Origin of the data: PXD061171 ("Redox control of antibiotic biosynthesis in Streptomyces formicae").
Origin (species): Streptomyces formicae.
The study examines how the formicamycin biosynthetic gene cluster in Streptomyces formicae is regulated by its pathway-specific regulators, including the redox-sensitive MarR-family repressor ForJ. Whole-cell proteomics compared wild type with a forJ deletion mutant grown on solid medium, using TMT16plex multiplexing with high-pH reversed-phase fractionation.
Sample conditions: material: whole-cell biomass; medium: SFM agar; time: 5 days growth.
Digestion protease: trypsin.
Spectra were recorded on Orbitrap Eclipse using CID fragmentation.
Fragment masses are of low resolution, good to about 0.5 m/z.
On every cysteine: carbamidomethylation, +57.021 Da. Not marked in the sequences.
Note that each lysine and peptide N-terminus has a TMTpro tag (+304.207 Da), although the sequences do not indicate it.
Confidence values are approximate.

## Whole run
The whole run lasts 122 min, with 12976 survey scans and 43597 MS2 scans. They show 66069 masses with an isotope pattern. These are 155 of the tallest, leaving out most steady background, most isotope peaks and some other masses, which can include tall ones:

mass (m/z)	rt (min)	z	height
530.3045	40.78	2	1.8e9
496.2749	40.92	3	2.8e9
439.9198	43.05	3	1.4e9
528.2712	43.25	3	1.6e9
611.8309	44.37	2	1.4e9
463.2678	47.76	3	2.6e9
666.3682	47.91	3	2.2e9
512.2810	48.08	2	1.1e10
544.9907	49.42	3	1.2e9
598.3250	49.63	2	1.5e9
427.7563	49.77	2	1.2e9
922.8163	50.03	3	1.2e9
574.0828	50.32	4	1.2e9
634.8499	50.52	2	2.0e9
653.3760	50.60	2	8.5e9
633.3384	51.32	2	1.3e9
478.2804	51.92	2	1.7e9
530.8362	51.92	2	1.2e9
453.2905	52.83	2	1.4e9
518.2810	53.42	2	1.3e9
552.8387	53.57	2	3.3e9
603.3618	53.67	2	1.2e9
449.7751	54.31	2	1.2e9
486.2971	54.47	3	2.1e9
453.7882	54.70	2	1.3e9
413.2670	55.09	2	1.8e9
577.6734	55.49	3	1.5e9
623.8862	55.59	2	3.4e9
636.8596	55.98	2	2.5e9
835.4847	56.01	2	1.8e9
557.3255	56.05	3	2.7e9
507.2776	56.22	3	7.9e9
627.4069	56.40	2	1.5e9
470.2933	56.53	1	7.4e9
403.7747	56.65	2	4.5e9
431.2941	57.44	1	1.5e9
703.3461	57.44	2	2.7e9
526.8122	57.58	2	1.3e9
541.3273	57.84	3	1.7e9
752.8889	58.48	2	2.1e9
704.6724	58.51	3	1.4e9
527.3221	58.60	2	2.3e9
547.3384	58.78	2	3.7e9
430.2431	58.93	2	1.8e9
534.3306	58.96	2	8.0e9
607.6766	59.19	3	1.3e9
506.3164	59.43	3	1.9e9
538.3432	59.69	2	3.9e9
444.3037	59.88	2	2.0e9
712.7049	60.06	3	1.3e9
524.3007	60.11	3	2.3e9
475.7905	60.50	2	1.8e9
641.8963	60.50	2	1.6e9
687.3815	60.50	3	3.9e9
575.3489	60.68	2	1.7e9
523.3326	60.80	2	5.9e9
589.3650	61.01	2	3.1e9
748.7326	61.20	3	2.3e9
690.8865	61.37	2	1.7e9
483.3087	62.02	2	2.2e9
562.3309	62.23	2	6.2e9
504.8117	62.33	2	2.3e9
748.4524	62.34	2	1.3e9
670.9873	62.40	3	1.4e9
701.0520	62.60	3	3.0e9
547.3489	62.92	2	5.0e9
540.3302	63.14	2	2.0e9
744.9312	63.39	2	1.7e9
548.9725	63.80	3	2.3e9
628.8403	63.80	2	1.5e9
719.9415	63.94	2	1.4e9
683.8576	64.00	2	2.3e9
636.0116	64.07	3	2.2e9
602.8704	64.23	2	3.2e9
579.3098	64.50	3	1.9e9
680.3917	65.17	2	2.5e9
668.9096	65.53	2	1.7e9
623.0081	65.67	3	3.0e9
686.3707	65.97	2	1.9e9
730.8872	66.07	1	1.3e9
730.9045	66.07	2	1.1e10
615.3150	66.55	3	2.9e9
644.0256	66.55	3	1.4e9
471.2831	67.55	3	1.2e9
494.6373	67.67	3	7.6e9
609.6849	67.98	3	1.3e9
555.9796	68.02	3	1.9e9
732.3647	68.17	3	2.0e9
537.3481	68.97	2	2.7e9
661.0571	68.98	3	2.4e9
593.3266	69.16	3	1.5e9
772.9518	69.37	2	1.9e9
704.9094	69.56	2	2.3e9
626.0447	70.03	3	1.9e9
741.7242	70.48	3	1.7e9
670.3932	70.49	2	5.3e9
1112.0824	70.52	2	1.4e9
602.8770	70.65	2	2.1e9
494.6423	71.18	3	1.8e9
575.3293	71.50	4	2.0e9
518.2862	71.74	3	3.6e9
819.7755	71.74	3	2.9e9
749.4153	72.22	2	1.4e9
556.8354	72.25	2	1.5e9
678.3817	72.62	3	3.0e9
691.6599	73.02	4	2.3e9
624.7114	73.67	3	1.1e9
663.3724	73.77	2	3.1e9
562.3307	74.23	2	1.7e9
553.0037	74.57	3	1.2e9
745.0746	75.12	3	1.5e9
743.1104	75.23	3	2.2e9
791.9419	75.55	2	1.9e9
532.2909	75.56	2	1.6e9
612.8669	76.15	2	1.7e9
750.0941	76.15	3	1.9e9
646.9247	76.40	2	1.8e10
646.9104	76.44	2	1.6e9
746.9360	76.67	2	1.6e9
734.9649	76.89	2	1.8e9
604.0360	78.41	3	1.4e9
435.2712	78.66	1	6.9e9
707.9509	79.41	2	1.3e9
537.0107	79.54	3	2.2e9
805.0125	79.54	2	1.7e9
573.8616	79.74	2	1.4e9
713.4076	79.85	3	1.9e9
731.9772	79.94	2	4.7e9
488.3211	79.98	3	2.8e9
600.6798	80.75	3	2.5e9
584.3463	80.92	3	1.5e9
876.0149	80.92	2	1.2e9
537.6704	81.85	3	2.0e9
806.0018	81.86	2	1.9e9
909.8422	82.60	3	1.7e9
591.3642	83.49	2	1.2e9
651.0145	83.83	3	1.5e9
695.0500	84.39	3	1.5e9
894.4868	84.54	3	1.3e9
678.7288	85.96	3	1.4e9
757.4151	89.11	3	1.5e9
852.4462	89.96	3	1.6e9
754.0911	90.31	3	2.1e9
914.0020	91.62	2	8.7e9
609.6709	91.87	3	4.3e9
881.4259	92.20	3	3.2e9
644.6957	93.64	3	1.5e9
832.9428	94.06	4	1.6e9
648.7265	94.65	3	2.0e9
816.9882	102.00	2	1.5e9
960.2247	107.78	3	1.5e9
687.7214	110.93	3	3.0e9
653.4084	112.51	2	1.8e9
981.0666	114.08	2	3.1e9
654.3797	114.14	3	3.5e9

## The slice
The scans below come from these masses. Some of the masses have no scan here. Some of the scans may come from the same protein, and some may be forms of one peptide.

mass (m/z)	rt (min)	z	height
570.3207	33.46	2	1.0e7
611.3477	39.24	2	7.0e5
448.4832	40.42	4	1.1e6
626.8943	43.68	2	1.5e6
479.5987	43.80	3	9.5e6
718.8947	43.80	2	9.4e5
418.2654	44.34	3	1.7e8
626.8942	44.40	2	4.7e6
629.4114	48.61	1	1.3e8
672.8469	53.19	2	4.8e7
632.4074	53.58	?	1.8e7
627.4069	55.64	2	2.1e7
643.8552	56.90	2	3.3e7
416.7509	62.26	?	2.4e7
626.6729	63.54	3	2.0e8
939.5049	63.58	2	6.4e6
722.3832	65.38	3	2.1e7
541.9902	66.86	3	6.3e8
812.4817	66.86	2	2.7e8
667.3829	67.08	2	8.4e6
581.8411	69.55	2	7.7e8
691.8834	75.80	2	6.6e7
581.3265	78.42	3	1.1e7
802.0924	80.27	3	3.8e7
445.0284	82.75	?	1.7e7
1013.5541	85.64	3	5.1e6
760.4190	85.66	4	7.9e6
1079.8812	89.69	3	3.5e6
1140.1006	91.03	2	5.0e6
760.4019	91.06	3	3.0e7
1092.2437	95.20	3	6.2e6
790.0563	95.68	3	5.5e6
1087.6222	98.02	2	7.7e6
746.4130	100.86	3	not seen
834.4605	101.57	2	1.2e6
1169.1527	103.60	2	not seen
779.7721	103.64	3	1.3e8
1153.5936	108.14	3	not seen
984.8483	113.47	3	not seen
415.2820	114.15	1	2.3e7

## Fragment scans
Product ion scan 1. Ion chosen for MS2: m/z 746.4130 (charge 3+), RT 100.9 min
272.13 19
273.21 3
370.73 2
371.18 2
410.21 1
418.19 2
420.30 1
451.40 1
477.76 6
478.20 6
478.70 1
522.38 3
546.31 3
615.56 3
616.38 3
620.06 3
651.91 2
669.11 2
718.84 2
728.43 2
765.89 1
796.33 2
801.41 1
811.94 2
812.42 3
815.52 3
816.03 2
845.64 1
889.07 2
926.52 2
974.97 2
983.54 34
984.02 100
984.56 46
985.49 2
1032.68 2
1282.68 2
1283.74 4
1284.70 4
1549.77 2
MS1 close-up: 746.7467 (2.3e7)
Ion assignments: 272.13 is y2 | 418.19 is b1 | 728.43 is y6 | 812.42 is b12++ | 984.02 is b15++
Peptide call: IPGSWLVDLSHIEVDPR (confidence 0.90)
From: HTH cro/C1-type domain-containing protein (KY5_0002, A0A291QN87)

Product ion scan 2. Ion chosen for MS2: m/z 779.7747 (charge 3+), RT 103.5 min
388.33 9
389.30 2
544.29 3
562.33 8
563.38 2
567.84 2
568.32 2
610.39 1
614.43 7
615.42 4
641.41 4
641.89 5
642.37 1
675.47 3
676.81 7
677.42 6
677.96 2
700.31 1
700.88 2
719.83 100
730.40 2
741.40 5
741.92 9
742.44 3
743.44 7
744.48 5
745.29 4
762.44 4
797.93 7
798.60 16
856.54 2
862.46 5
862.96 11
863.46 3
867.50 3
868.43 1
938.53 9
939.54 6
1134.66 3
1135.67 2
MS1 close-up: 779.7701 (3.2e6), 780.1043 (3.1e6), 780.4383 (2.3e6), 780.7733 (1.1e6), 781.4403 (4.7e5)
Ion assignments: 614.43 is y2 | 641.41 is b10++ | 676.81 is b11++ | 741.40 is b12++ | 743.44 is y3 | 797.93 is b13++ | 856.54 is y4 | 862.96 is b14++ | 867.50 is b6 | 868.43 is b6 M+1 | 938.53 is b7 | 939.54 is b7 M+1 | 1134.66 is b9 | 1135.67 is b9 M+1
Peptide call: VSTAGFAPVFAELEKY (confidence 0.90)
From: Xylose isomerase-like TIM barrel domain-containing protein (KY5_6940, A0A291QK58)

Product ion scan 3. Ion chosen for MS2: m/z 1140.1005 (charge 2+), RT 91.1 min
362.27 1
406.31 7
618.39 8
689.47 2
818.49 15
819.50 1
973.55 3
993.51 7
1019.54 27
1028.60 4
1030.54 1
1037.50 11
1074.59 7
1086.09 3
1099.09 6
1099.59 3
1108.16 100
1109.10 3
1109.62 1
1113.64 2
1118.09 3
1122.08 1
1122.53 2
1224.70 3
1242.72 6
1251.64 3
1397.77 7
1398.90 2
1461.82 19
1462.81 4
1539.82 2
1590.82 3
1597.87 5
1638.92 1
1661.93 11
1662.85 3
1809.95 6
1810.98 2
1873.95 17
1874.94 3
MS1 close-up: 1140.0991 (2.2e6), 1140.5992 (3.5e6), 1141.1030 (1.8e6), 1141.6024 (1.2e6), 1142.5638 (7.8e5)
Ion assignments: 406.31 is b1 | 618.39 is b3 | 689.47 is b4 | 818.49 is b5 | 819.50 is b5 M+1 | 1019.54 is y9-H2O | 1028.60 is b7 | 1037.50 is y9 | 1113.64 is a8 | 1224.70 is b9-H2O | 1242.72 is b9 | 1251.64 is y11 | 1461.82 is y13 | 1462.81 is y13 M+1 | 1539.82 is b12 | 1590.82 is y14 | 1638.92 is b13 | 1661.93 is y15 | 1662.85 is y15 M+1 | 1810.98 is b15 | 1873.95 is y17 | 1874.94 is y17 M+1
Peptide call: TPDAEPLLTPAEVATM(+15.99)FR (confidence 0.99)
From: Putative DNA-binding protein (KY5_3882c, A0A291QAS1)

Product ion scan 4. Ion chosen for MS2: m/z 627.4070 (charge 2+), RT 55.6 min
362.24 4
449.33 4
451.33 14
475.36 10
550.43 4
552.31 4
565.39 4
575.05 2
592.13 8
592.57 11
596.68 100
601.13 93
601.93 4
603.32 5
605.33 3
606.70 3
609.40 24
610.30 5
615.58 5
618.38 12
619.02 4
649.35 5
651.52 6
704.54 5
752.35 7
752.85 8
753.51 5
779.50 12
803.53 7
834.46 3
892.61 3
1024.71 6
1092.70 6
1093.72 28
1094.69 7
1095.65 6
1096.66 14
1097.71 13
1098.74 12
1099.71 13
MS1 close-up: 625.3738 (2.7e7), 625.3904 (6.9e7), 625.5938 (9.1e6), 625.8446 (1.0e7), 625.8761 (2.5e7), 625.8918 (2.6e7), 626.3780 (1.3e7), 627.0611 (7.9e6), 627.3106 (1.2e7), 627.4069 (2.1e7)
Ion assignments: 362.24 is b1 | 451.33 is y1 | 475.36 is b2 | 550.43 is y2 | 603.32 is b4 | 618.38 is prec-H2O++ | 651.52 is y3 | 779.50 is y5 | 803.53 is b6 | 892.61 is y6
Peptide call: GIGATVK (confidence 0.70); else something else (confidence 0.30)
From: Dihydrolipoamide acetyltransferase component of pyruvate dehydrogenase complex (KY5_2166, A0A291Q6W9), if the peptide is right

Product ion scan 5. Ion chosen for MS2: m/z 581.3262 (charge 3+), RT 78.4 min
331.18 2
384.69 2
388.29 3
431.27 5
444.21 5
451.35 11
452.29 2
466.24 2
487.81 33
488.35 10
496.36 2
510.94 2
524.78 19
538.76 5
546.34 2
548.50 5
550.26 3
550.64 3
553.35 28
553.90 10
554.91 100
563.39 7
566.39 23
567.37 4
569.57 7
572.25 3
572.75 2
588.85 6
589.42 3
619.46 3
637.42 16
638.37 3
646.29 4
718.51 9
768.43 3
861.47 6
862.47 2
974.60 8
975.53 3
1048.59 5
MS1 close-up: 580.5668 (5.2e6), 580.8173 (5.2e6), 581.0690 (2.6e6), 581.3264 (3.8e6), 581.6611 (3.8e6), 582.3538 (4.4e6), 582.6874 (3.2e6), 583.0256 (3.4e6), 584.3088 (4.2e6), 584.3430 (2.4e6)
Ion assignments: 431.27 is b5++ | 451.35 is y1 | 452.29 is y1 M+1 | 487.81 is b6++ | 553.35 is b7++ | 563.39 is y7++ | 566.39 is y2 | 567.37 is y2 M+1 | 588.85 is b8++ | 589.42 is a3 | 619.46 is y3-H2O | 637.42 is y3 | 638.37 is y3 M+1 | 646.29 is b9++ | 768.43 is y4 | 861.47 is b5 | 862.47 is b5 M+1 | 974.60 is b6 | 975.53 is b6 M+1
Peptide call: AQLDELMADK (confidence 0.99)
From: Adenylosuccinate lyase (KY5_0401, A0A291Q115)

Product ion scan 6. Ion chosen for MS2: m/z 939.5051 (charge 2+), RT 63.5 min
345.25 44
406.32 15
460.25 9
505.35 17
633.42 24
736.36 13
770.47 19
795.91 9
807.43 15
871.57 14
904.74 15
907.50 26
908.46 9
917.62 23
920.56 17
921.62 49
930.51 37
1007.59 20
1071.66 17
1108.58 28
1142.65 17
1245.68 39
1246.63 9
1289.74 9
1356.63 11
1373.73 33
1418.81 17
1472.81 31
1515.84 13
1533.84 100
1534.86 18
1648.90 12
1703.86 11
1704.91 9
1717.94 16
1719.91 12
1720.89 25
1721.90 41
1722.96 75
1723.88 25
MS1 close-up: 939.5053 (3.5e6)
Ion assignments: 345.25 is y3 | 406.32 is b1 | 460.25 is y4 | 505.35 is b2 | 633.42 is b3 | 736.36 is y6 | 770.47 is b4 | 795.91 is b12++ | 807.43 is y7 | 871.57 is b5 | 920.56 is y8 | 930.51 is prec-H2O++ | 1007.59 is y9 | 1071.66 is b7 | 1108.58 is y10 | 1142.65 is b8 | 1245.68 is y11 | 1246.63 is y11 M+1 | 1289.74 is b9 | 1356.63 is y12-NH3 | 1373.73 is y12 | 1418.81 is b10 | 1472.81 is y13 | 1515.84 is b11-H2O | 1533.84 is b11 | 1534.86 is b11 M+1 | 1703.86 is b13 | 1704.91 is b13 M+1
Peptide call: TVQHTSLAFEDGLR (confidence 0.99)
From: L-fuco-beta-pyranose dehydrogenase (KY5_0904c, A0A291Q2T6)

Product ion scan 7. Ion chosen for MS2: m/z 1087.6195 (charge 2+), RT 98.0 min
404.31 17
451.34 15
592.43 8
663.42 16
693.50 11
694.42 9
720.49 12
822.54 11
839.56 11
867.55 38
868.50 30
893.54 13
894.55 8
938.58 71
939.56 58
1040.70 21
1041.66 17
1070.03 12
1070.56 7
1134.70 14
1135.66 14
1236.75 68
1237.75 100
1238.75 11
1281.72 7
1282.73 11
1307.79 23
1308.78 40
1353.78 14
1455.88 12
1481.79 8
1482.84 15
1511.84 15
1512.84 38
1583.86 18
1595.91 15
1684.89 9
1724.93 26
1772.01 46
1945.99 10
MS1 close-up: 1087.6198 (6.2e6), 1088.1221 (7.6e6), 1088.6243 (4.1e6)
Compared with scan 2, the neutral mass is about 163.08 Da lighter. Shared peaks include that scan's b6, b7 and b9. Moved by the same mass: that scan's y2 to 451.34 (y1 here), y4 to 693.50 (y3 here).
Ion assignments: 404.31 is b1 | 451.34 is y1 | 592.43 is b3 | 663.42 is b4 | 693.50 is y3 | 720.49 is b5 | 822.54 is y4 | 839.56 is a6 | 867.55 is b6 | 893.54 is y5 | 894.55 is y5 M+1 | 938.58 is b7 | 1040.70 is y6 | 1041.66 is y6 M+1 | 1134.70 is b9 | 1236.75 is y8 | 1281.72 is b10 | 1307.79 is y9 | 1481.79 is b12 | 1511.84 is y11
Peptide call: VSTAGFAPVFAELEK (confidence 0.99)
From: Xylose isomerase-like TIM barrel domain-containing protein (KY5_6940, A0A291QK58)

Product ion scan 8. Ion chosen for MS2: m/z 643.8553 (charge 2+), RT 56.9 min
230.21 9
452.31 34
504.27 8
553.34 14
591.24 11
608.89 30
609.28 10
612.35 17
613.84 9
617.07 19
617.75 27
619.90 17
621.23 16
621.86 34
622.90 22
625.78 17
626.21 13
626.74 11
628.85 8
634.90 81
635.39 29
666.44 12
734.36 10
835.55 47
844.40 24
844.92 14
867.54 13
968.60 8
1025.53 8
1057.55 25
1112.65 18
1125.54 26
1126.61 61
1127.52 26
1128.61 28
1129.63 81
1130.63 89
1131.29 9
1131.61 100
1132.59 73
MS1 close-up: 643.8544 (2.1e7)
Ion assignments: 452.31 is b1 | 553.34 is b2 | 621.23 is y6 | 634.90 is prec-H2O++ | 666.44 is b3 | 734.36 is y7 | 835.55 is y8 | 867.54 is b5 | 968.60 is b6 | 1025.53 is b7 | 1112.65 is b8
Peptide call: FTISNTGSR (confidence 0.99)
From: Dihydrolipoamide acetyltransferase component of pyruvate dehydrogenase complex (KY5_2166, A0A291Q6W9)

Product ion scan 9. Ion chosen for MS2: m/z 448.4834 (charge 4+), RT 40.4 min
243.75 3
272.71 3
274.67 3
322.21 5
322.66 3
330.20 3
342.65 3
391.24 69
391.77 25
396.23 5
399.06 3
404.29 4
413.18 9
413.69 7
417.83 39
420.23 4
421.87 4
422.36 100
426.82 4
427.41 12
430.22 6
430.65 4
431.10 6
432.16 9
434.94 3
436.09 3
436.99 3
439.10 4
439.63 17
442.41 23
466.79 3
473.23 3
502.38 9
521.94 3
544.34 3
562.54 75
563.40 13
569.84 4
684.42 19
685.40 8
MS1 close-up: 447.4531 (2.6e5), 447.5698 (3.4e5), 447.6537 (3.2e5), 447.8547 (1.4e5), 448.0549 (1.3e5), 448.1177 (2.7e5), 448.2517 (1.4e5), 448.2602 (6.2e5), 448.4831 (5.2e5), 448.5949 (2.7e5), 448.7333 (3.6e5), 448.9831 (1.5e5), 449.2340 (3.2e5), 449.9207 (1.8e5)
Ion assignments: nothing assigned
Peptide call: no reliable match

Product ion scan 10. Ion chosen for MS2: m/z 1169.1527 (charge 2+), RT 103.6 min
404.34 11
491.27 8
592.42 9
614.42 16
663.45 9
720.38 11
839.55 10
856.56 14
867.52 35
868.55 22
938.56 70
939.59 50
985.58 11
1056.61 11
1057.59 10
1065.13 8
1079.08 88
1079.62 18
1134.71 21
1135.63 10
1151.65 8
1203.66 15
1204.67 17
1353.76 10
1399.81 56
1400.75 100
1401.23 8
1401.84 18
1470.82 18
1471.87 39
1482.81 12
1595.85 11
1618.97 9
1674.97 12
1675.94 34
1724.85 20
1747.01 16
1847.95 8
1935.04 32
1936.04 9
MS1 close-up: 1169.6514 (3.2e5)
The same neutral mass as scan 2, in a different charge state and at about the same time. The peaks in common include that scan's b6, b7, b9, y2 and y4.
Ion assignments: 404.34 is b1 | 491.27 is b2 | 592.42 is b3 | 614.42 is y2 | 663.45 is b4 | 720.38 is b5 | 839.55 is a6 or y4-NH3 | 856.56 is y4 | 867.52 is b6 | 868.55 is b6 M+1 | 938.56 is b7 | 939.59 is b7 M+1 | 985.58 is y5 | 1056.61 is y6 | 1079.08 is b15++ | 1134.71 is b9 | 1135.63 is b9 M+1 | 1203.66 is y7 | 1399.81 is y9 | 1470.82 is y10 | 1674.97 is y12
Peptide call: VSTAGFAPVFAELEKY (confidence 0.99)
From: Xylose isomerase-like TIM barrel domain-containing protein (KY5_6940, A0A291QK58)

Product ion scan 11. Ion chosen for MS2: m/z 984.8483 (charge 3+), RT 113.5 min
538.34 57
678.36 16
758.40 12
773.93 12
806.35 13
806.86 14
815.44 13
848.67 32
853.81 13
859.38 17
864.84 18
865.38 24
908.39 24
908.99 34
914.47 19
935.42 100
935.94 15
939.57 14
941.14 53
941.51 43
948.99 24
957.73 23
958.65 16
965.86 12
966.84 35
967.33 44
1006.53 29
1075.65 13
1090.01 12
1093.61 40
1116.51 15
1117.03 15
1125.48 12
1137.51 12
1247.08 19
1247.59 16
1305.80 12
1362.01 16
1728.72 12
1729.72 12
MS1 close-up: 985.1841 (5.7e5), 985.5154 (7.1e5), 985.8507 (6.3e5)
Ion assignments: 678.36 is b3 | 758.40 is b12++ | 806.35 is b13-H2O++ | 815.44 is b13++ | 848.67 is b5 | 908.99 is b14++ | 1006.53 is b7 | 1075.65 is b8-H2O | 1090.01 is b17++ | 1093.61 is b8 | 1116.51 is b18-H2O++ | 1125.48 is b18++ | 1137.51 is y10 | 1247.08 is b20++ | 1305.80 is b10 | 1362.01 is b22++
Peptide call: IFLVAGTSPDPINWFDTANETQVL (confidence 0.90)
From: Acyl-CoA:diacylglycerol acyltransferase (KY5_0218c, A0A291Q153)

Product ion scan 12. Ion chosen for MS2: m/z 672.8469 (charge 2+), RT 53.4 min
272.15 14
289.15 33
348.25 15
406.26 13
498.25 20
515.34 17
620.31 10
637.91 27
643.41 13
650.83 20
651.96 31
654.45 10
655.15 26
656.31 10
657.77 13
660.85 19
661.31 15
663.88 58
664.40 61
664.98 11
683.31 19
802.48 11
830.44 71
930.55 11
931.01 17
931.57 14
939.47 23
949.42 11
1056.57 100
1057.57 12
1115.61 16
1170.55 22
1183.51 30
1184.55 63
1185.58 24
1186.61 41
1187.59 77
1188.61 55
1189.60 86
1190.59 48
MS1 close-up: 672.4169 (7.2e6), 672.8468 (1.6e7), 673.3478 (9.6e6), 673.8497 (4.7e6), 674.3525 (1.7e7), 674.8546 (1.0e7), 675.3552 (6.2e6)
Ion assignments: 272.15 is y2-NH3 | 289.15 is y2 | 406.26 is b1 | 498.25 is y4-NH3 | 515.34 is y4 | 663.88 is prec-H2O++ | 683.31 is b3 | 802.48 is a4 | 830.44 is b4 | 939.47 is y7 | 1056.57 is b6 | 1057.57 is b6 M+1 | 1170.55 is b7
Peptide call: TYNFPENR (confidence 0.98)
From: Peptide chain release factor 1 (prfA, A0A291QG51)

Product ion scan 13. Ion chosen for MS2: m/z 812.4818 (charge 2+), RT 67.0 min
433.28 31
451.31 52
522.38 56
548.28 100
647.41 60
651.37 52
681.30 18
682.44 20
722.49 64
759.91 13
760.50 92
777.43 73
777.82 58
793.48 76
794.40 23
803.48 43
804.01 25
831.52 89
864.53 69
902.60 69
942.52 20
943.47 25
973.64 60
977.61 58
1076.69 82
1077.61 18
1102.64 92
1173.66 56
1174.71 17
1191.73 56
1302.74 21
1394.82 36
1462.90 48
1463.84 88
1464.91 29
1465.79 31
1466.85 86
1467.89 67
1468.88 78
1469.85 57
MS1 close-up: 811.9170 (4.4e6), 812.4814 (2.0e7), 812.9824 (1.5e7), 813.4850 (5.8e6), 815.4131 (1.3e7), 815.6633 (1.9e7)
Ion assignments: 433.28 is b1 | 451.31 is y1 | 522.38 is y2 | 548.28 is b2 | 647.41 is b3 | 651.37 is y3 | 722.49 is y4 | 760.50 is b4 | 793.48 is y5 | 794.40 is y5 M+1 | 803.48 is prec-H2O++ | 831.52 is b5 | 864.53 is y6 | 902.60 is b6 | 973.64 is b7 | 977.61 is y7 | 1076.69 is y8 | 1077.61 is y8 M+1 | 1102.64 is b8 | 1173.66 is b9 | 1191.73 is y9
Peptide call: QDVLAAAEAK (confidence 0.99)
From: Dihydrolipoamide acetyltransferase component of pyruvate dehydrogenase complex (KY5_2166, A0A291Q6W9)

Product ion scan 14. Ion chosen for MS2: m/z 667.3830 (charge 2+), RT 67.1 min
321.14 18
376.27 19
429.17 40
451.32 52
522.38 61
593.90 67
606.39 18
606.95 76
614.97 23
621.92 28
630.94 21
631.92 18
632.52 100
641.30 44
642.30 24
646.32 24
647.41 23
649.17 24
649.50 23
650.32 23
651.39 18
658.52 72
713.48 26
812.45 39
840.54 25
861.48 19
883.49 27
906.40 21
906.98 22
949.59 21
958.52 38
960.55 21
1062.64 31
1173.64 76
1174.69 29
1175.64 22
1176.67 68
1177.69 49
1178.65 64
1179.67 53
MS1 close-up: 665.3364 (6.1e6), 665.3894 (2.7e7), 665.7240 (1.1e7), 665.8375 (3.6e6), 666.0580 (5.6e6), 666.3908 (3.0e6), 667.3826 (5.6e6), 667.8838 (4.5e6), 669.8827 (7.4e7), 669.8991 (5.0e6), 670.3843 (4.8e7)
Ion assignments: 376.27 is b1 | 658.52 is prec-H2O++ | 949.59 is b7 | 958.52 is y9 | 1062.64 is b8
Peptide call: ASALACALPR (confidence 0.60); else something else (confidence 0.40)
From: Uncharacterized protein (KY5_3497c, A0A291QAL7), if the peptide is right

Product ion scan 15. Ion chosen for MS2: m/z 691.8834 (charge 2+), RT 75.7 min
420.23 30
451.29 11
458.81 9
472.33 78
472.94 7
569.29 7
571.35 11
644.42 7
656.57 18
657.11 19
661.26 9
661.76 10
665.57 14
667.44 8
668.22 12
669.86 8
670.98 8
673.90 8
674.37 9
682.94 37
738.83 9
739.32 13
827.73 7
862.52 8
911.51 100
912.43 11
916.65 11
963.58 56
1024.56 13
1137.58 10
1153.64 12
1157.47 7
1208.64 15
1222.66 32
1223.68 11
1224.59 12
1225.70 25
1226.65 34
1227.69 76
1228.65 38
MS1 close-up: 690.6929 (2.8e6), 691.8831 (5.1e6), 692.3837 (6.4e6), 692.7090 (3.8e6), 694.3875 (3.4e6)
Ion assignments: 420.23 is b1 | 472.33 is y4 | 569.29 is y5-H2O | 644.42 is y6 | 668.22 is b3 | 682.94 is prec-H2O++ | 739.32 is b4 | 862.52 is y8 | 911.51 is b6 | 912.43 is b6 M+1 | 963.58 is y9 | 1024.56 is b7 | 1137.58 is b8 | 1208.64 is b9
Peptide call: DTFAGDLLAR (confidence 0.99)
From: ABC-type Fe3+-hydroxamate transport system, periplasmic component (KY5_1417c, A0A291Q4L5)

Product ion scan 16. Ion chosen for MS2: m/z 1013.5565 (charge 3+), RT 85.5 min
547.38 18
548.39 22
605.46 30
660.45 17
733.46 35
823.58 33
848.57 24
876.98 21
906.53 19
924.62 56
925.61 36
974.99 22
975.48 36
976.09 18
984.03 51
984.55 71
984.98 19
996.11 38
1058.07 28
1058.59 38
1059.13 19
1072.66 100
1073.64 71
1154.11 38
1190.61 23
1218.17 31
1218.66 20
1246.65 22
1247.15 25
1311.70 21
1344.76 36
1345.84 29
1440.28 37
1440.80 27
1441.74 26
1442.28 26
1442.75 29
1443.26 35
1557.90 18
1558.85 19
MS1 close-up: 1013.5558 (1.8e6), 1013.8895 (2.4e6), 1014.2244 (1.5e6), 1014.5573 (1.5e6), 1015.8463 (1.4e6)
Ion assignments: 547.38 is b2 | 548.39 is y2 | 605.46 is y3 | 660.45 is b3 | 733.46 is y5 | 906.53 is b5-H2O | 924.62 is b5 | 925.61 is b5 M+1 | 974.99 is b14-H2O++ | 975.48 is y7 | 984.03 is b14++ | 1058.07 is y17++ | 1072.66 is y8 | 1073.64 is y8 M+1 | 1190.61 is y19++ | 1247.15 is y20++ | 1344.76 is y11 | 1345.84 is y11 M+1 | 1557.90 is b10 | 1558.85 is b10 M+1
Peptide call: IEIYTPPYLYHGSQPELGAGPK (confidence 0.99)
From: Putative secreted protein (KY5_2989, A0A291Q938)

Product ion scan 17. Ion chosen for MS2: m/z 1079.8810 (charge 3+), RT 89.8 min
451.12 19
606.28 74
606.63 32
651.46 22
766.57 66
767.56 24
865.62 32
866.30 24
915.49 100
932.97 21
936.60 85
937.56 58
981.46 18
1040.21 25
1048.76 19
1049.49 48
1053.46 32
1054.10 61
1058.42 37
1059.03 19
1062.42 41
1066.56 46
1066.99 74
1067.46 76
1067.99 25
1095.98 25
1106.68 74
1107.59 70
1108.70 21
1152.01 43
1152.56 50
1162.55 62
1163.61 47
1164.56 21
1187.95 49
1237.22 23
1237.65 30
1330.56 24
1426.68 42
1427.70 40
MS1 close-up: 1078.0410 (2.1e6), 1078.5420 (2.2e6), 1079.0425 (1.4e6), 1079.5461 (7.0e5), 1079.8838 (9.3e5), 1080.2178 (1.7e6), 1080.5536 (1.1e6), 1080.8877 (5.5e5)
Ion assignments: 451.12 is y1 | 651.46 is y3 | 766.57 is y4 | 767.56 is y4 M+1 | 865.62 is y5 | 936.60 is y6 | 937.56 is y6 M+1 | 1049.49 is y7 or b7 | 1066.99 is b16++ | 1106.68 is y8 | 1152.01 is b18++ | 1162.55 is b8 | 1163.61 is b8 M+1 | 1426.68 is b10 | 1427.70 is b10 M+1
Peptide call: INDDEGTITYFDSENIGIAVDAEK (confidence 0.90)
From: Dihydrolipoamide acetyltransferase component of pyruvate dehydrogenase complex (KY5_2166, A0A291Q6W9)

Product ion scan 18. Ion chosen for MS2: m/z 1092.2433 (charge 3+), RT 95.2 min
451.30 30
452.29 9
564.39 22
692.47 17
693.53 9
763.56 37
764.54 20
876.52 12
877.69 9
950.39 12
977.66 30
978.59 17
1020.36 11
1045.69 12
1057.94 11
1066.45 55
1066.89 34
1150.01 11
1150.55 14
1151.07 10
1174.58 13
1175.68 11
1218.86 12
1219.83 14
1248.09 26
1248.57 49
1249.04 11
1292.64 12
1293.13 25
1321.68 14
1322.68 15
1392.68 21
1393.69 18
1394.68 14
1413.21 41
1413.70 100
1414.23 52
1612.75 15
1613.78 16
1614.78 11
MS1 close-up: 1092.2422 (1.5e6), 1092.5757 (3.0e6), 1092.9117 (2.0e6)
Ion assignments: 451.30 is y1 | 452.29 is y1 M+1 | 564.39 is y2 | 692.47 is y3 | 693.53 is y3 M+1 | 763.56 is y4 | 764.54 is y4 M+1 | 876.52 is y5 | 950.39 is b14++ | 977.66 is y6 | 978.59 is y6 M+1 | 1057.94 is b17++ | 1150.01 is b19++ | 1174.58 is b7 | 1175.68 is b7 M+1 | 1218.86 is y9 | 1248.09 is b21-H2O++ or b21-NH3++ | 1321.68 is b8 | 1392.68 is b9 | 1393.69 is b9 M+1 | 1612.75 is b11 | 1613.78 is b11 M+1
Peptide call: YGYDEIEFAGYTQGSAGAITLAQLK (confidence 0.99)
From: Xylose isomerase-like TIM barrel domain-containing protein (KY5_6940, A0A291QK58)

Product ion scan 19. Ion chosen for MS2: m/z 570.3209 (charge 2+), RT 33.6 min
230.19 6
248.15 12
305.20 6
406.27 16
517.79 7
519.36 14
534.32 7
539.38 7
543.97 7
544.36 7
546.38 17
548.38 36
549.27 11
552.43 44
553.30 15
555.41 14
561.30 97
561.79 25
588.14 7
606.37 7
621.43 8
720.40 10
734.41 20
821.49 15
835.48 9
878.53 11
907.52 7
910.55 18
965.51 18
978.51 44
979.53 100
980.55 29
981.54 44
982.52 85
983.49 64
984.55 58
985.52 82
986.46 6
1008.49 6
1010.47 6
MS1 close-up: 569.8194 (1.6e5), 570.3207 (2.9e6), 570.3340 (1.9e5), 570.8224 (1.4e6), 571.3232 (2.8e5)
Compared with scan 8, the neutral mass is about 147.07 Da lighter. The peaks in common include scan 8's y6 and y7. Shifted by that mass: scan 8's b2 to 406.27 (b1 here), b3 to 519.36 (b2 here), b5 to 720.40 (b4 here), b6 to 821.49 (b5 here), b7 to 878.53 (b6 here).
Ion assignments: 406.27 is b1 | 519.36 is b2 | 534.32 is y5 | 561.30 is prec-H2O++ | 606.37 is b3 | 621.43 is y6 | 720.40 is b4 | 734.41 is y7 | 821.49 is b5 | 878.53 is b6 | 965.51 is b7
Peptide call: TISNTGSR (confidence 0.99)
From: Dihydrolipoamide acetyltransferase component of pyruvate dehydrogenase complex (KY5_2166, A0A291Q6W9)

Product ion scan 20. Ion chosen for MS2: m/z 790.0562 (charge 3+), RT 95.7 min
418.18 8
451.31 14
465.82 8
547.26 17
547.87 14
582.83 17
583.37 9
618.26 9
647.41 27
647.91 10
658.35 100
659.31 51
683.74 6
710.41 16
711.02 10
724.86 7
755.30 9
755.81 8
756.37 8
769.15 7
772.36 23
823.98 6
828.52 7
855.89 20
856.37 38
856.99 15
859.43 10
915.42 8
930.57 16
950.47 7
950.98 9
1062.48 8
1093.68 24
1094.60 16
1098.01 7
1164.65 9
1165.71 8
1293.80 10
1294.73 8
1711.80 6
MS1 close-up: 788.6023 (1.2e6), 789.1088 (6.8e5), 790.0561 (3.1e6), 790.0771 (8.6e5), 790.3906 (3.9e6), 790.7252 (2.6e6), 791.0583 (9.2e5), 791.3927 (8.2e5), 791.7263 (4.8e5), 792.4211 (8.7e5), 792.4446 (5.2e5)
Ion assignments: 465.82 is b7++ | 582.83 is b9++ | 647.41 is b10++ or a4 | 658.35 is y5 | 659.31 is y5 M+1 | 711.02 is y12-H2O++ | 755.30 is y13++ | 856.37 is b14++ | 859.43 is b6 | 915.42 is y8 | 930.57 is b7 | 1062.48 is b17++ | 1093.68 is b8 | 1094.60 is b8 M+1 | 1098.01 is b18++ | 1164.65 is b9 | 1165.71 is b9 M+1 | 1293.80 is b10 | 1294.73 is b10 M+1
Peptide call: ALADLAAYAECGAEPEWAR (confidence 0.90)
From: Uncharacterized protein (KY5_3497c, A0A291QAL7)

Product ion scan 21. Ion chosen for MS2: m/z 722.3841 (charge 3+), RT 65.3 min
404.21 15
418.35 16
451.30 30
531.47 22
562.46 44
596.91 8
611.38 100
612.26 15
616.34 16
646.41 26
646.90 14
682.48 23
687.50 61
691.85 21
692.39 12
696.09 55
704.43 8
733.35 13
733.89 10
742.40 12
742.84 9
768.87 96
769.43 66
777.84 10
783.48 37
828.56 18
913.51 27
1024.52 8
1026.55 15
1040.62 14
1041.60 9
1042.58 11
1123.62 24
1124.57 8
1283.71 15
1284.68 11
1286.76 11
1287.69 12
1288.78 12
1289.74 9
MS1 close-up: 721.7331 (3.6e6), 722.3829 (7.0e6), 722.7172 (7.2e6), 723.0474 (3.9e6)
Ion assignments: 451.30 is y1 | 562.46 is b7++ | 611.38 is y2 | 612.26 is y2 M+1 | 646.41 is b3 | 682.48 is y3 | 691.85 is b9++ | 742.40 is b10++ | 768.87 is b11-H2O++ | 777.84 is b11++ | 783.48 is y4 | 1024.52 is b6 | 1042.58 is y6 | 1123.62 is b7 | 1283.71 is b8 | 1284.68 is b8 M+1
Peptide call: NINYTNVCVTACK (confidence 0.99)
From: Cyclic dehypoxanthine futalosine synthase (mqnC, A0A291QE57)

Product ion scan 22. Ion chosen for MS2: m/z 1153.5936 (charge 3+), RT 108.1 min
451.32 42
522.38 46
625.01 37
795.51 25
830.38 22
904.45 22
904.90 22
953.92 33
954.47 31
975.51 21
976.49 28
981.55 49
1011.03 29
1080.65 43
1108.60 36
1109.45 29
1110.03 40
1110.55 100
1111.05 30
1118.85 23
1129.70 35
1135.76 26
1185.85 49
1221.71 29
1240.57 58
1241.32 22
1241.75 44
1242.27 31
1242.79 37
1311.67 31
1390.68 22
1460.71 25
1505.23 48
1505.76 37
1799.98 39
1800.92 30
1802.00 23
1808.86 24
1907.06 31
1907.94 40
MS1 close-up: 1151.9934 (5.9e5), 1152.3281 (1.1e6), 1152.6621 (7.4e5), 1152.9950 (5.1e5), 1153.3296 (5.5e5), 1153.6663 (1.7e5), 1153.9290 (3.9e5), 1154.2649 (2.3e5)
Ion assignments: 451.32 is y1 | 522.38 is y2 | 795.51 is y5 | 904.90 is b14++ | 953.92 is b15++ | 976.49 is y16++ | 981.55 is y7 | 1011.03 is b16++ | 1080.65 is y8 | 1108.60 is b7 | 1109.45 is b7 M+1 | 1110.03 is b18++ | 1221.71 is b8 | 1240.57 is y9 | 1311.67 is y10 | 1460.71 is y25++ | 1907.06 is b15 | 1907.94 is b15 M+1
Peptide call: AYNLDQVLDGDLDAVIQACVDADSAAK (confidence 0.90)
From: Peptide chain release factor 1 (prfA, A0A291QG51)

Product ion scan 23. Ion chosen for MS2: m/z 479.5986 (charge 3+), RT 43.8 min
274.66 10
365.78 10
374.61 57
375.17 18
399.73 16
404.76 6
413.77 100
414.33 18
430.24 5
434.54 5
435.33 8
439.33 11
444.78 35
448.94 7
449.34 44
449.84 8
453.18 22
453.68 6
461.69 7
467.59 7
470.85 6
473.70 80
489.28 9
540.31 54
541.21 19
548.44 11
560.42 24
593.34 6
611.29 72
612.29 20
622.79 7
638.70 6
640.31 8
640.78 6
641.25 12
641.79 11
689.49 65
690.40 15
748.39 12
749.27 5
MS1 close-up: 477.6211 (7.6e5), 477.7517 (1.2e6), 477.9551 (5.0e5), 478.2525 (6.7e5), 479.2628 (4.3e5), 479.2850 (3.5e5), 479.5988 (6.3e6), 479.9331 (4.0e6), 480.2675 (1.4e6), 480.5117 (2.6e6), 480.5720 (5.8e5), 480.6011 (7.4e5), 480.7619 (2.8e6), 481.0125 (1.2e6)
Ion assignments: 365.78 is y6-H2O++ | 374.61 is y6++ | 404.76 is b5-H2O++ | 413.77 is b5++ | 430.24 is y7-H2O++ | 439.33 is y3 or y7++ | 449.34 is b6++ | 473.70 is prec-H2O+++ | 489.28 is b2 | 540.31 is y4 | 541.21 is y4 M+1 | 560.42 is b3 | 593.34 is y5-H2O | 611.29 is y5 | 612.29 is y5 M+1 | 689.49 is b4 | 690.40 is b4 M+1 | 748.39 is y6 | 749.27 is y6 M+1
Peptide call: AIAEHATTYR (confidence 0.99)
From: Regulatory protein, TetR (KY5_1215c, A0A291Q3Z2)

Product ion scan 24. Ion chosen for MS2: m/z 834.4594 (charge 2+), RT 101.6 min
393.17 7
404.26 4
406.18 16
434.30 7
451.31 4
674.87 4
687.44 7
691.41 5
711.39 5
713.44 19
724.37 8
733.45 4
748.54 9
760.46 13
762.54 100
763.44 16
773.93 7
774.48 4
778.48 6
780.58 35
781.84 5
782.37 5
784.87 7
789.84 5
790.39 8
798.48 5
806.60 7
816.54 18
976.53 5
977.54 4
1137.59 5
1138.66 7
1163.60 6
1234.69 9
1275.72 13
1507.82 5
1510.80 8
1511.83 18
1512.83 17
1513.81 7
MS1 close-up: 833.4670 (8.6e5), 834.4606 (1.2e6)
Ion assignments: 393.17 is y3 | 406.18 is a1 | 434.30 is b1 | 691.41 is b3 | 763.44 is y7 | 774.48 is b4-H2O | 976.53 is b6 | 1163.60 is y10 | 1234.69 is y11 | 1275.72 is b9
Peptide call: EAWTLALADAFR (confidence 0.99)
From: L-fuco-beta-pyranose dehydrogenase (KY5_0904c, A0A291Q2T6)

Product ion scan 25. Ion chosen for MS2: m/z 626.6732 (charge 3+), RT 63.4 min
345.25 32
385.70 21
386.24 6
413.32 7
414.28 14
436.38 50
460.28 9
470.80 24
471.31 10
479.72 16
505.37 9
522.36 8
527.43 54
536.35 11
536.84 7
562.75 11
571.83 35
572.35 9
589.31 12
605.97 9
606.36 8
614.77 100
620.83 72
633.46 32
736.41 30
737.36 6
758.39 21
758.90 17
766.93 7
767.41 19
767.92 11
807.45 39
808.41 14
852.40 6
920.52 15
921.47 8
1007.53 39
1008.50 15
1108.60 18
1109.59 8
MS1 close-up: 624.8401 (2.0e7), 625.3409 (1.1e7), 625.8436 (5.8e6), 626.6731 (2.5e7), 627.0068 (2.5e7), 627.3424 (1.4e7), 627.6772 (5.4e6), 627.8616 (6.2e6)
The same neutral mass as scan 6, at another charge and at about the same time. Shared peaks include scan 6's b3, y3, y4, y6, y7, y8, y9 and y10.
Ion assignments: 345.25 is y3 | 385.70 is b4++ | 436.38 is b5++ | 460.28 is y4 | 479.72 is b6++ | 505.37 is b2 | 527.43 is b7-H2O++ | 536.35 is b7++ | 571.83 is b8++ | 589.31 is y5 | 620.83 is prec-H2O+++ | 633.46 is b3 | 736.41 is y6 | 737.36 is y6 M+1 | 758.39 is b11-H2O++ | 767.41 is b11++ | 807.45 is y7 | 808.41 is y7 M+1 | 852.40 is b13++ | 920.52 is y8 | 921.47 is y8 M+1 | 1007.53 is y9 | 1008.50 is y9 M+1 | 1108.60 is y10 | 1109.59 is y10 M+1
Peptide call: TVQHTSLAFEDGLR (confidence 0.99)
From: L-fuco-beta-pyranose dehydrogenase (KY5_0904c, A0A291Q2T6)

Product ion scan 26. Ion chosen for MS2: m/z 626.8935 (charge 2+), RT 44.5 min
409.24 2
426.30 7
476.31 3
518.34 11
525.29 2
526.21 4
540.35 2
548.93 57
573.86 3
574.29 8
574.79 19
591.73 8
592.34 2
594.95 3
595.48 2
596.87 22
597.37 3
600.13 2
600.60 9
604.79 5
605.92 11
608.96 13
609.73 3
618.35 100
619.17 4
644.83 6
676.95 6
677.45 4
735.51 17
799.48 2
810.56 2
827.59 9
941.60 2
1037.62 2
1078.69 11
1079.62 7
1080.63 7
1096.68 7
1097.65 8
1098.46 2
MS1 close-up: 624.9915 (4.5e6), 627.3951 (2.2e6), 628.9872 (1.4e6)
Ion assignments: 409.24 is y4-NH3 | 426.30 is y4 | 518.34 is b2 | 597.37 is b3-H2O | 618.35 is prec-H2O++ | 735.51 is y7 | 810.56 is b5-NH3 | 827.59 is b5 | 1078.69 is b8 | 1079.62 is b8 M+1
Peptide call: GRPVLPPGR (confidence 0.90)
From: Xylose isomerase-like TIM barrel domain-containing protein (KY5_6940, A0A291QK58)

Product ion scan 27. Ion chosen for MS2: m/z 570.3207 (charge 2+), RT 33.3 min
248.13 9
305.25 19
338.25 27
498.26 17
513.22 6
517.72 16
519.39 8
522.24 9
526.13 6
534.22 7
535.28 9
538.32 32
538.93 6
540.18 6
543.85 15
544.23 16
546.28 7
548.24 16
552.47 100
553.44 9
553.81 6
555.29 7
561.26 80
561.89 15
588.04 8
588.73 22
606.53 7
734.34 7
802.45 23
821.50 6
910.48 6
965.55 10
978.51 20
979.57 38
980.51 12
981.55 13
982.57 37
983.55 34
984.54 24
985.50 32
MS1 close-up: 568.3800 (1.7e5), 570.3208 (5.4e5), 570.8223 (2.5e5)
The same precursor as scan 19 and at about the same time. The peaks in common include scan 19's b2, b3, b5, b7, y5 and y7.
Ion assignments: 519.39 is b2 | 534.22 is y5 | 561.26 is prec-H2O++ | 606.53 is b3 | 734.34 is y7 | 821.50 is b5 | 965.55 is b7
Peptide call: TISNTGSR (confidence 0.75); else something else (confidence 0.25)
From: Dihydrolipoamide acetyltransferase component of pyruvate dehydrogenase complex (KY5_2166, A0A291Q6W9), if the peptide is right

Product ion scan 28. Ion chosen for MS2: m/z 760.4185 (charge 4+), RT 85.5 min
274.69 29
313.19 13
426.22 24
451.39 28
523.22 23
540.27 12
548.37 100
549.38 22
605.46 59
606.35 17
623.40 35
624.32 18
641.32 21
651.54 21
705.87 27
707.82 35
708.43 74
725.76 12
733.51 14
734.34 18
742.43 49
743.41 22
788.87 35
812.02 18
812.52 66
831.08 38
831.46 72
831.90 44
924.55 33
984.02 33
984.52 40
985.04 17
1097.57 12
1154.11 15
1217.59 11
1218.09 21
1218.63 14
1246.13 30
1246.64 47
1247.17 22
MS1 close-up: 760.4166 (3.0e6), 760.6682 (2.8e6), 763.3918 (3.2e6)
The same neutral mass as scan 16, at another charge and at about the same time. Shared peaks include scan 16's b5, b14++, y2, y3 and y5.
Ion assignments: 451.39 is y1 | 548.37 is y2 | 549.38 is y2 M+1 | 605.46 is y3 | 606.35 is y3 M+1 | 641.32 is y15+++ or b8++ | 705.87 is y17+++ | 733.51 is y5 | 831.90 is y20+++ | 924.55 is b5 | 984.02 is b14++ | 1218.09 is b19++ | 1246.13 is b20++
Peptide call: IEIYTPPYLYHGSQPELGAGPK (confidence 0.90)
From: Putative secreted protein (KY5_2989, A0A291Q938)

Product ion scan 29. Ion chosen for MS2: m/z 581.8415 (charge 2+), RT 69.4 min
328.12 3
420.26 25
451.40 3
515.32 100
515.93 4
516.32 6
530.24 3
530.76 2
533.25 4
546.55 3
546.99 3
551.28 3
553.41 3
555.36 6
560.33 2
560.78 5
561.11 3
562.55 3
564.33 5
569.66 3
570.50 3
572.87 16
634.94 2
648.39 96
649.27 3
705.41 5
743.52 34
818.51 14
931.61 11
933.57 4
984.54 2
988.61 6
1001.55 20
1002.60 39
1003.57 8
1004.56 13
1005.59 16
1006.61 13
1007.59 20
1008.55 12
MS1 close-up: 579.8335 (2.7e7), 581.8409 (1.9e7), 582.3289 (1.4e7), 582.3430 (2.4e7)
Ion assignments: 420.26 is b1 | 515.32 is y5 | 533.25 is b2 | 572.87 is prec-H2O++ | 648.39 is b3 | 649.27 is b3 M+1 | 705.41 is b4 | 743.52 is y7 | 818.51 is b5 | 931.61 is b6 | 988.61 is b7
Peptide call: DLDGIIGR (confidence 0.99)
From: Acyl-CoA:diacylglycerol acyltransferase (KY5_0218c, A0A291Q153)

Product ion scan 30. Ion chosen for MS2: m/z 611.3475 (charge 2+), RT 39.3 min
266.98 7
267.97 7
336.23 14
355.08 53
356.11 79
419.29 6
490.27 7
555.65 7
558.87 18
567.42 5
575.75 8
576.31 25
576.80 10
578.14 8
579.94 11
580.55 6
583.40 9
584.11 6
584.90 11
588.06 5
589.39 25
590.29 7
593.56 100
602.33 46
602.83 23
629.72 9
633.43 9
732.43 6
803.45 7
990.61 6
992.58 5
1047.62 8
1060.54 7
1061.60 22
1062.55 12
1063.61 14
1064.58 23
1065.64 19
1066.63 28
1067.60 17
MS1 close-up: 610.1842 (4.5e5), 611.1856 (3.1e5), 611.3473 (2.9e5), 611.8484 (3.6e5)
Ion assignments: 266.98 is y5++ | 419.29 is b1 | 490.27 is b2 | 589.39 is b3 | 590.29 is b3 M+1 | 602.33 is prec-H2O++ | 633.43 is y6 | 732.43 is y7 | 803.45 is y8 | 990.61 is b7 | 1047.62 is b8
Peptide call: NAVTSNVGR (confidence 0.90)
From: Acyl-CoA:diacylglycerol acyltransferase (KY5_0218c, A0A291Q153)

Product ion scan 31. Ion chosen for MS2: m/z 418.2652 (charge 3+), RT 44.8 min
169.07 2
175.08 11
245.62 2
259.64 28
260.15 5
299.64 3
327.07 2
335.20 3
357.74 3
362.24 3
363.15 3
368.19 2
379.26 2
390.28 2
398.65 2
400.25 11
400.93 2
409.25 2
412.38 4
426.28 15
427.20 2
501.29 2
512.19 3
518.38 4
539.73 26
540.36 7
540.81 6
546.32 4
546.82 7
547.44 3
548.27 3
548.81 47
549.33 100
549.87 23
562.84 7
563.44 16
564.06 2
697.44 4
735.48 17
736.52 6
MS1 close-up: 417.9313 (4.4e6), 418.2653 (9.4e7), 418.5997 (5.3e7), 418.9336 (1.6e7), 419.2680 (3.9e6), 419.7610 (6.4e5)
Same neutral mass as scan 26, at another charge and at about the same time. Recurring here: scan 26's b2, y4 and y7.
Ion assignments: 175.08 is y1 | 259.64 is b2++ | 357.74 is b4++ | 362.24 is b1 | 368.19 is y7++ | 409.25 is y4-NH3 | 426.28 is y4 | 427.20 is y4 M+1 | 501.29 is b2-NH3 | 518.38 is b2 | 539.73 is b8++ | 697.44 is b4-NH3 | 735.48 is y7 | 736.52 is y7 M+1
Peptide call: GRPVLPPGR (confidence 0.99)
From: Xylose isomerase-like TIM barrel domain-containing protein (KY5_6940, A0A291QK58)

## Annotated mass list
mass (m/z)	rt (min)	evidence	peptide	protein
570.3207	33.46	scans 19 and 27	TISNTGSR	Dihydrolipoamide acetyltransferase component of pyruvate dehydrogenase complex (A0A291Q6W9)
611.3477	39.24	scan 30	NAVTSNVGR	Acyl-CoA:diacylglycerol acyltransferase (A0A291Q153)
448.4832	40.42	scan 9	unknown	-
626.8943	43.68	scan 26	GRPVLPPGR	Xylose isomerase-like TIM barrel domain-containing protein (A0A291QK58)
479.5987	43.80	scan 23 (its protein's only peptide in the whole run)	AIAEHATTYR	Regulatory protein, TetR (A0A291Q3Z2) (rests on one peptide)
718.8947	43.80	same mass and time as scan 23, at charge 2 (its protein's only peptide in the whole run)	AIAEHATTYR	Regulatory protein, TetR (A0A291Q3Z2) (rests on one peptide)
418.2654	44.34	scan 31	GRPVLPPGR	Xylose isomerase-like TIM barrel domain-containing protein (A0A291QK58)
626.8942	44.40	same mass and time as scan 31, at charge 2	GRPVLPPGR	Xylose isomerase-like TIM barrel domain-containing protein (A0A291QK58)
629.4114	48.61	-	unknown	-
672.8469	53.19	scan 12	TYNFPENR	prfA
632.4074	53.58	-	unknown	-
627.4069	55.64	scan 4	GIGATVK (uncertain)	Dihydrolipoamide acetyltransferase component of pyruvate dehydrogenase complex (A0A291Q6W9), if the peptide is right
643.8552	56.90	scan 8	FTISNTGSR	Dihydrolipoamide acetyltransferase component of pyruvate dehydrogenase complex (A0A291Q6W9)
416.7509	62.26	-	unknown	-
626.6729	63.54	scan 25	TVQHTSLAFEDGLR	L-fuco-beta-pyranose dehydrogenase (A0A291Q2T6)
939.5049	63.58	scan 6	TVQHTSLAFEDGLR	L-fuco-beta-pyranose dehydrogenase (A0A291Q2T6)
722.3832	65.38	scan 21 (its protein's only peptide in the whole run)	NINYTNVCVTACK	mqnC (rests on one peptide)
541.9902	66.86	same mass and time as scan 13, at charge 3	QDVLAAAEAK	Dihydrolipoamide acetyltransferase component of pyruvate dehydrogenase complex (A0A291Q6W9)
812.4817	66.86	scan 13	QDVLAAAEAK	Dihydrolipoamide acetyltransferase component of pyruvate dehydrogenase complex (A0A291Q6W9)
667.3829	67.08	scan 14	ASALACALPR (uncertain)	Uncharacterized protein (A0A291QAL7), if the peptide is right
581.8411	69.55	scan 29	DLDGIIGR	Acyl-CoA:diacylglycerol acyltransferase (A0A291Q153)
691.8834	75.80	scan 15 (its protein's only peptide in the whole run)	DTFAGDLLAR	ABC-type Fe3+-hydroxamate transport system, periplasmic component (A0A291Q4L5) (rests on one peptide)
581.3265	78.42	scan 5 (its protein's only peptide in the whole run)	AQLDELMADK	Adenylosuccinate lyase (A0A291Q115) (rests on one peptide)
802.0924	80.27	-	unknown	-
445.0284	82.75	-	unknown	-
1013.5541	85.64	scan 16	IEIYTPPYLYHGSQPELGAGPK	Putative secreted protein (A0A291Q938)
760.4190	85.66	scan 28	IEIYTPPYLYHGSQPELGAGPK	Putative secreted protein (A0A291Q938)
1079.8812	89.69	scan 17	INDDEGTITYFDSENIGIAVDAEK	Dihydrolipoamide acetyltransferase component of pyruvate dehydrogenase complex (A0A291Q6W9)
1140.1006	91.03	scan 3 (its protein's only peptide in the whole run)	TPDAEPLLTPAEVATM(+15.99)FR	Putative DNA-binding protein (A0A291QAS1) (rests on one peptide)
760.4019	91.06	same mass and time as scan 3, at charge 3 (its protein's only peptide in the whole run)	TPDAEPLLTPAEVATM(+15.99)FR	Putative DNA-binding protein (A0A291QAS1) (rests on one peptide)
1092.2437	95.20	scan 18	YGYDEIEFAGYTQGSAGAITLAQLK	Xylose isomerase-like TIM barrel domain-containing protein (A0A291QK58)
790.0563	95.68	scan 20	ALADLAAYAECGAEPEWAR	Uncharacterized protein (A0A291QAL7)
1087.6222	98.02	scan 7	VSTAGFAPVFAELEK	Xylose isomerase-like TIM barrel domain-containing protein (A0A291QK58)
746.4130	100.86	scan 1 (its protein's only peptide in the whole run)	IPGSWLVDLSHIEVDPR	HTH cro/C1-type domain-containing protein (A0A291QN87) (rests on one peptide)
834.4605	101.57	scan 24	EAWTLALADAFR	L-fuco-beta-pyranose dehydrogenase (A0A291Q2T6)
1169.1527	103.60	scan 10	VSTAGFAPVFAELEKY	Xylose isomerase-like TIM barrel domain-containing protein (A0A291QK58)
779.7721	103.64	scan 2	VSTAGFAPVFAELEKY	Xylose isomerase-like TIM barrel domain-containing protein (A0A291QK58)
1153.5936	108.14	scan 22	AYNLDQVLDGDLDAVIQACVDADSAAK	prfA
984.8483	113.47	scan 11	IFLVAGTSPDPINWFDTANETQVL	Acyl-CoA:diacylglycerol acyltransferase (A0A291Q153)
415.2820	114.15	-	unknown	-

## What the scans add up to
- Scans 2, 7, 10, 18, 26 and 31: 4 peptides of Xylose isomerase-like TIM barrel domain-containing protein (KY5_6940, A0A291QK58). These scans cover residues 57-65 and 77-116 of its 354 residues.
- Scans 6, 24 and 25: 2 peptides of L-fuco-beta-pyranose dehydrogenase (KY5_0904c, A0A291Q2T6). These scans cover residues 120-133 and 166-177 of its 246 residues.
- Scans 8, 13, 17 and 19: 4 peptides of Dihydrolipoamide acetyltransferase component of pyruvate dehydrogenase complex (KY5_2166, A0A291Q6W9). These scans cover residues 317-326, 433-456 and 500-508 of its 590 residues. Scans 4 and 27 may belong here too.
- Scans 11, 29 and 30: 3 peptides of Acyl-CoA:diacylglycerol acyltransferase (KY5_0218c, A0A291Q153). These scans cover residues 135-143, 258-281 and 317-324 of its 328 residues.
- Scans 12 and 22: 2 peptides of Peptide chain release factor 1 (prfA, A0A291QG51). These scans cover residues 311-318 and 328-354 of its 358 residues.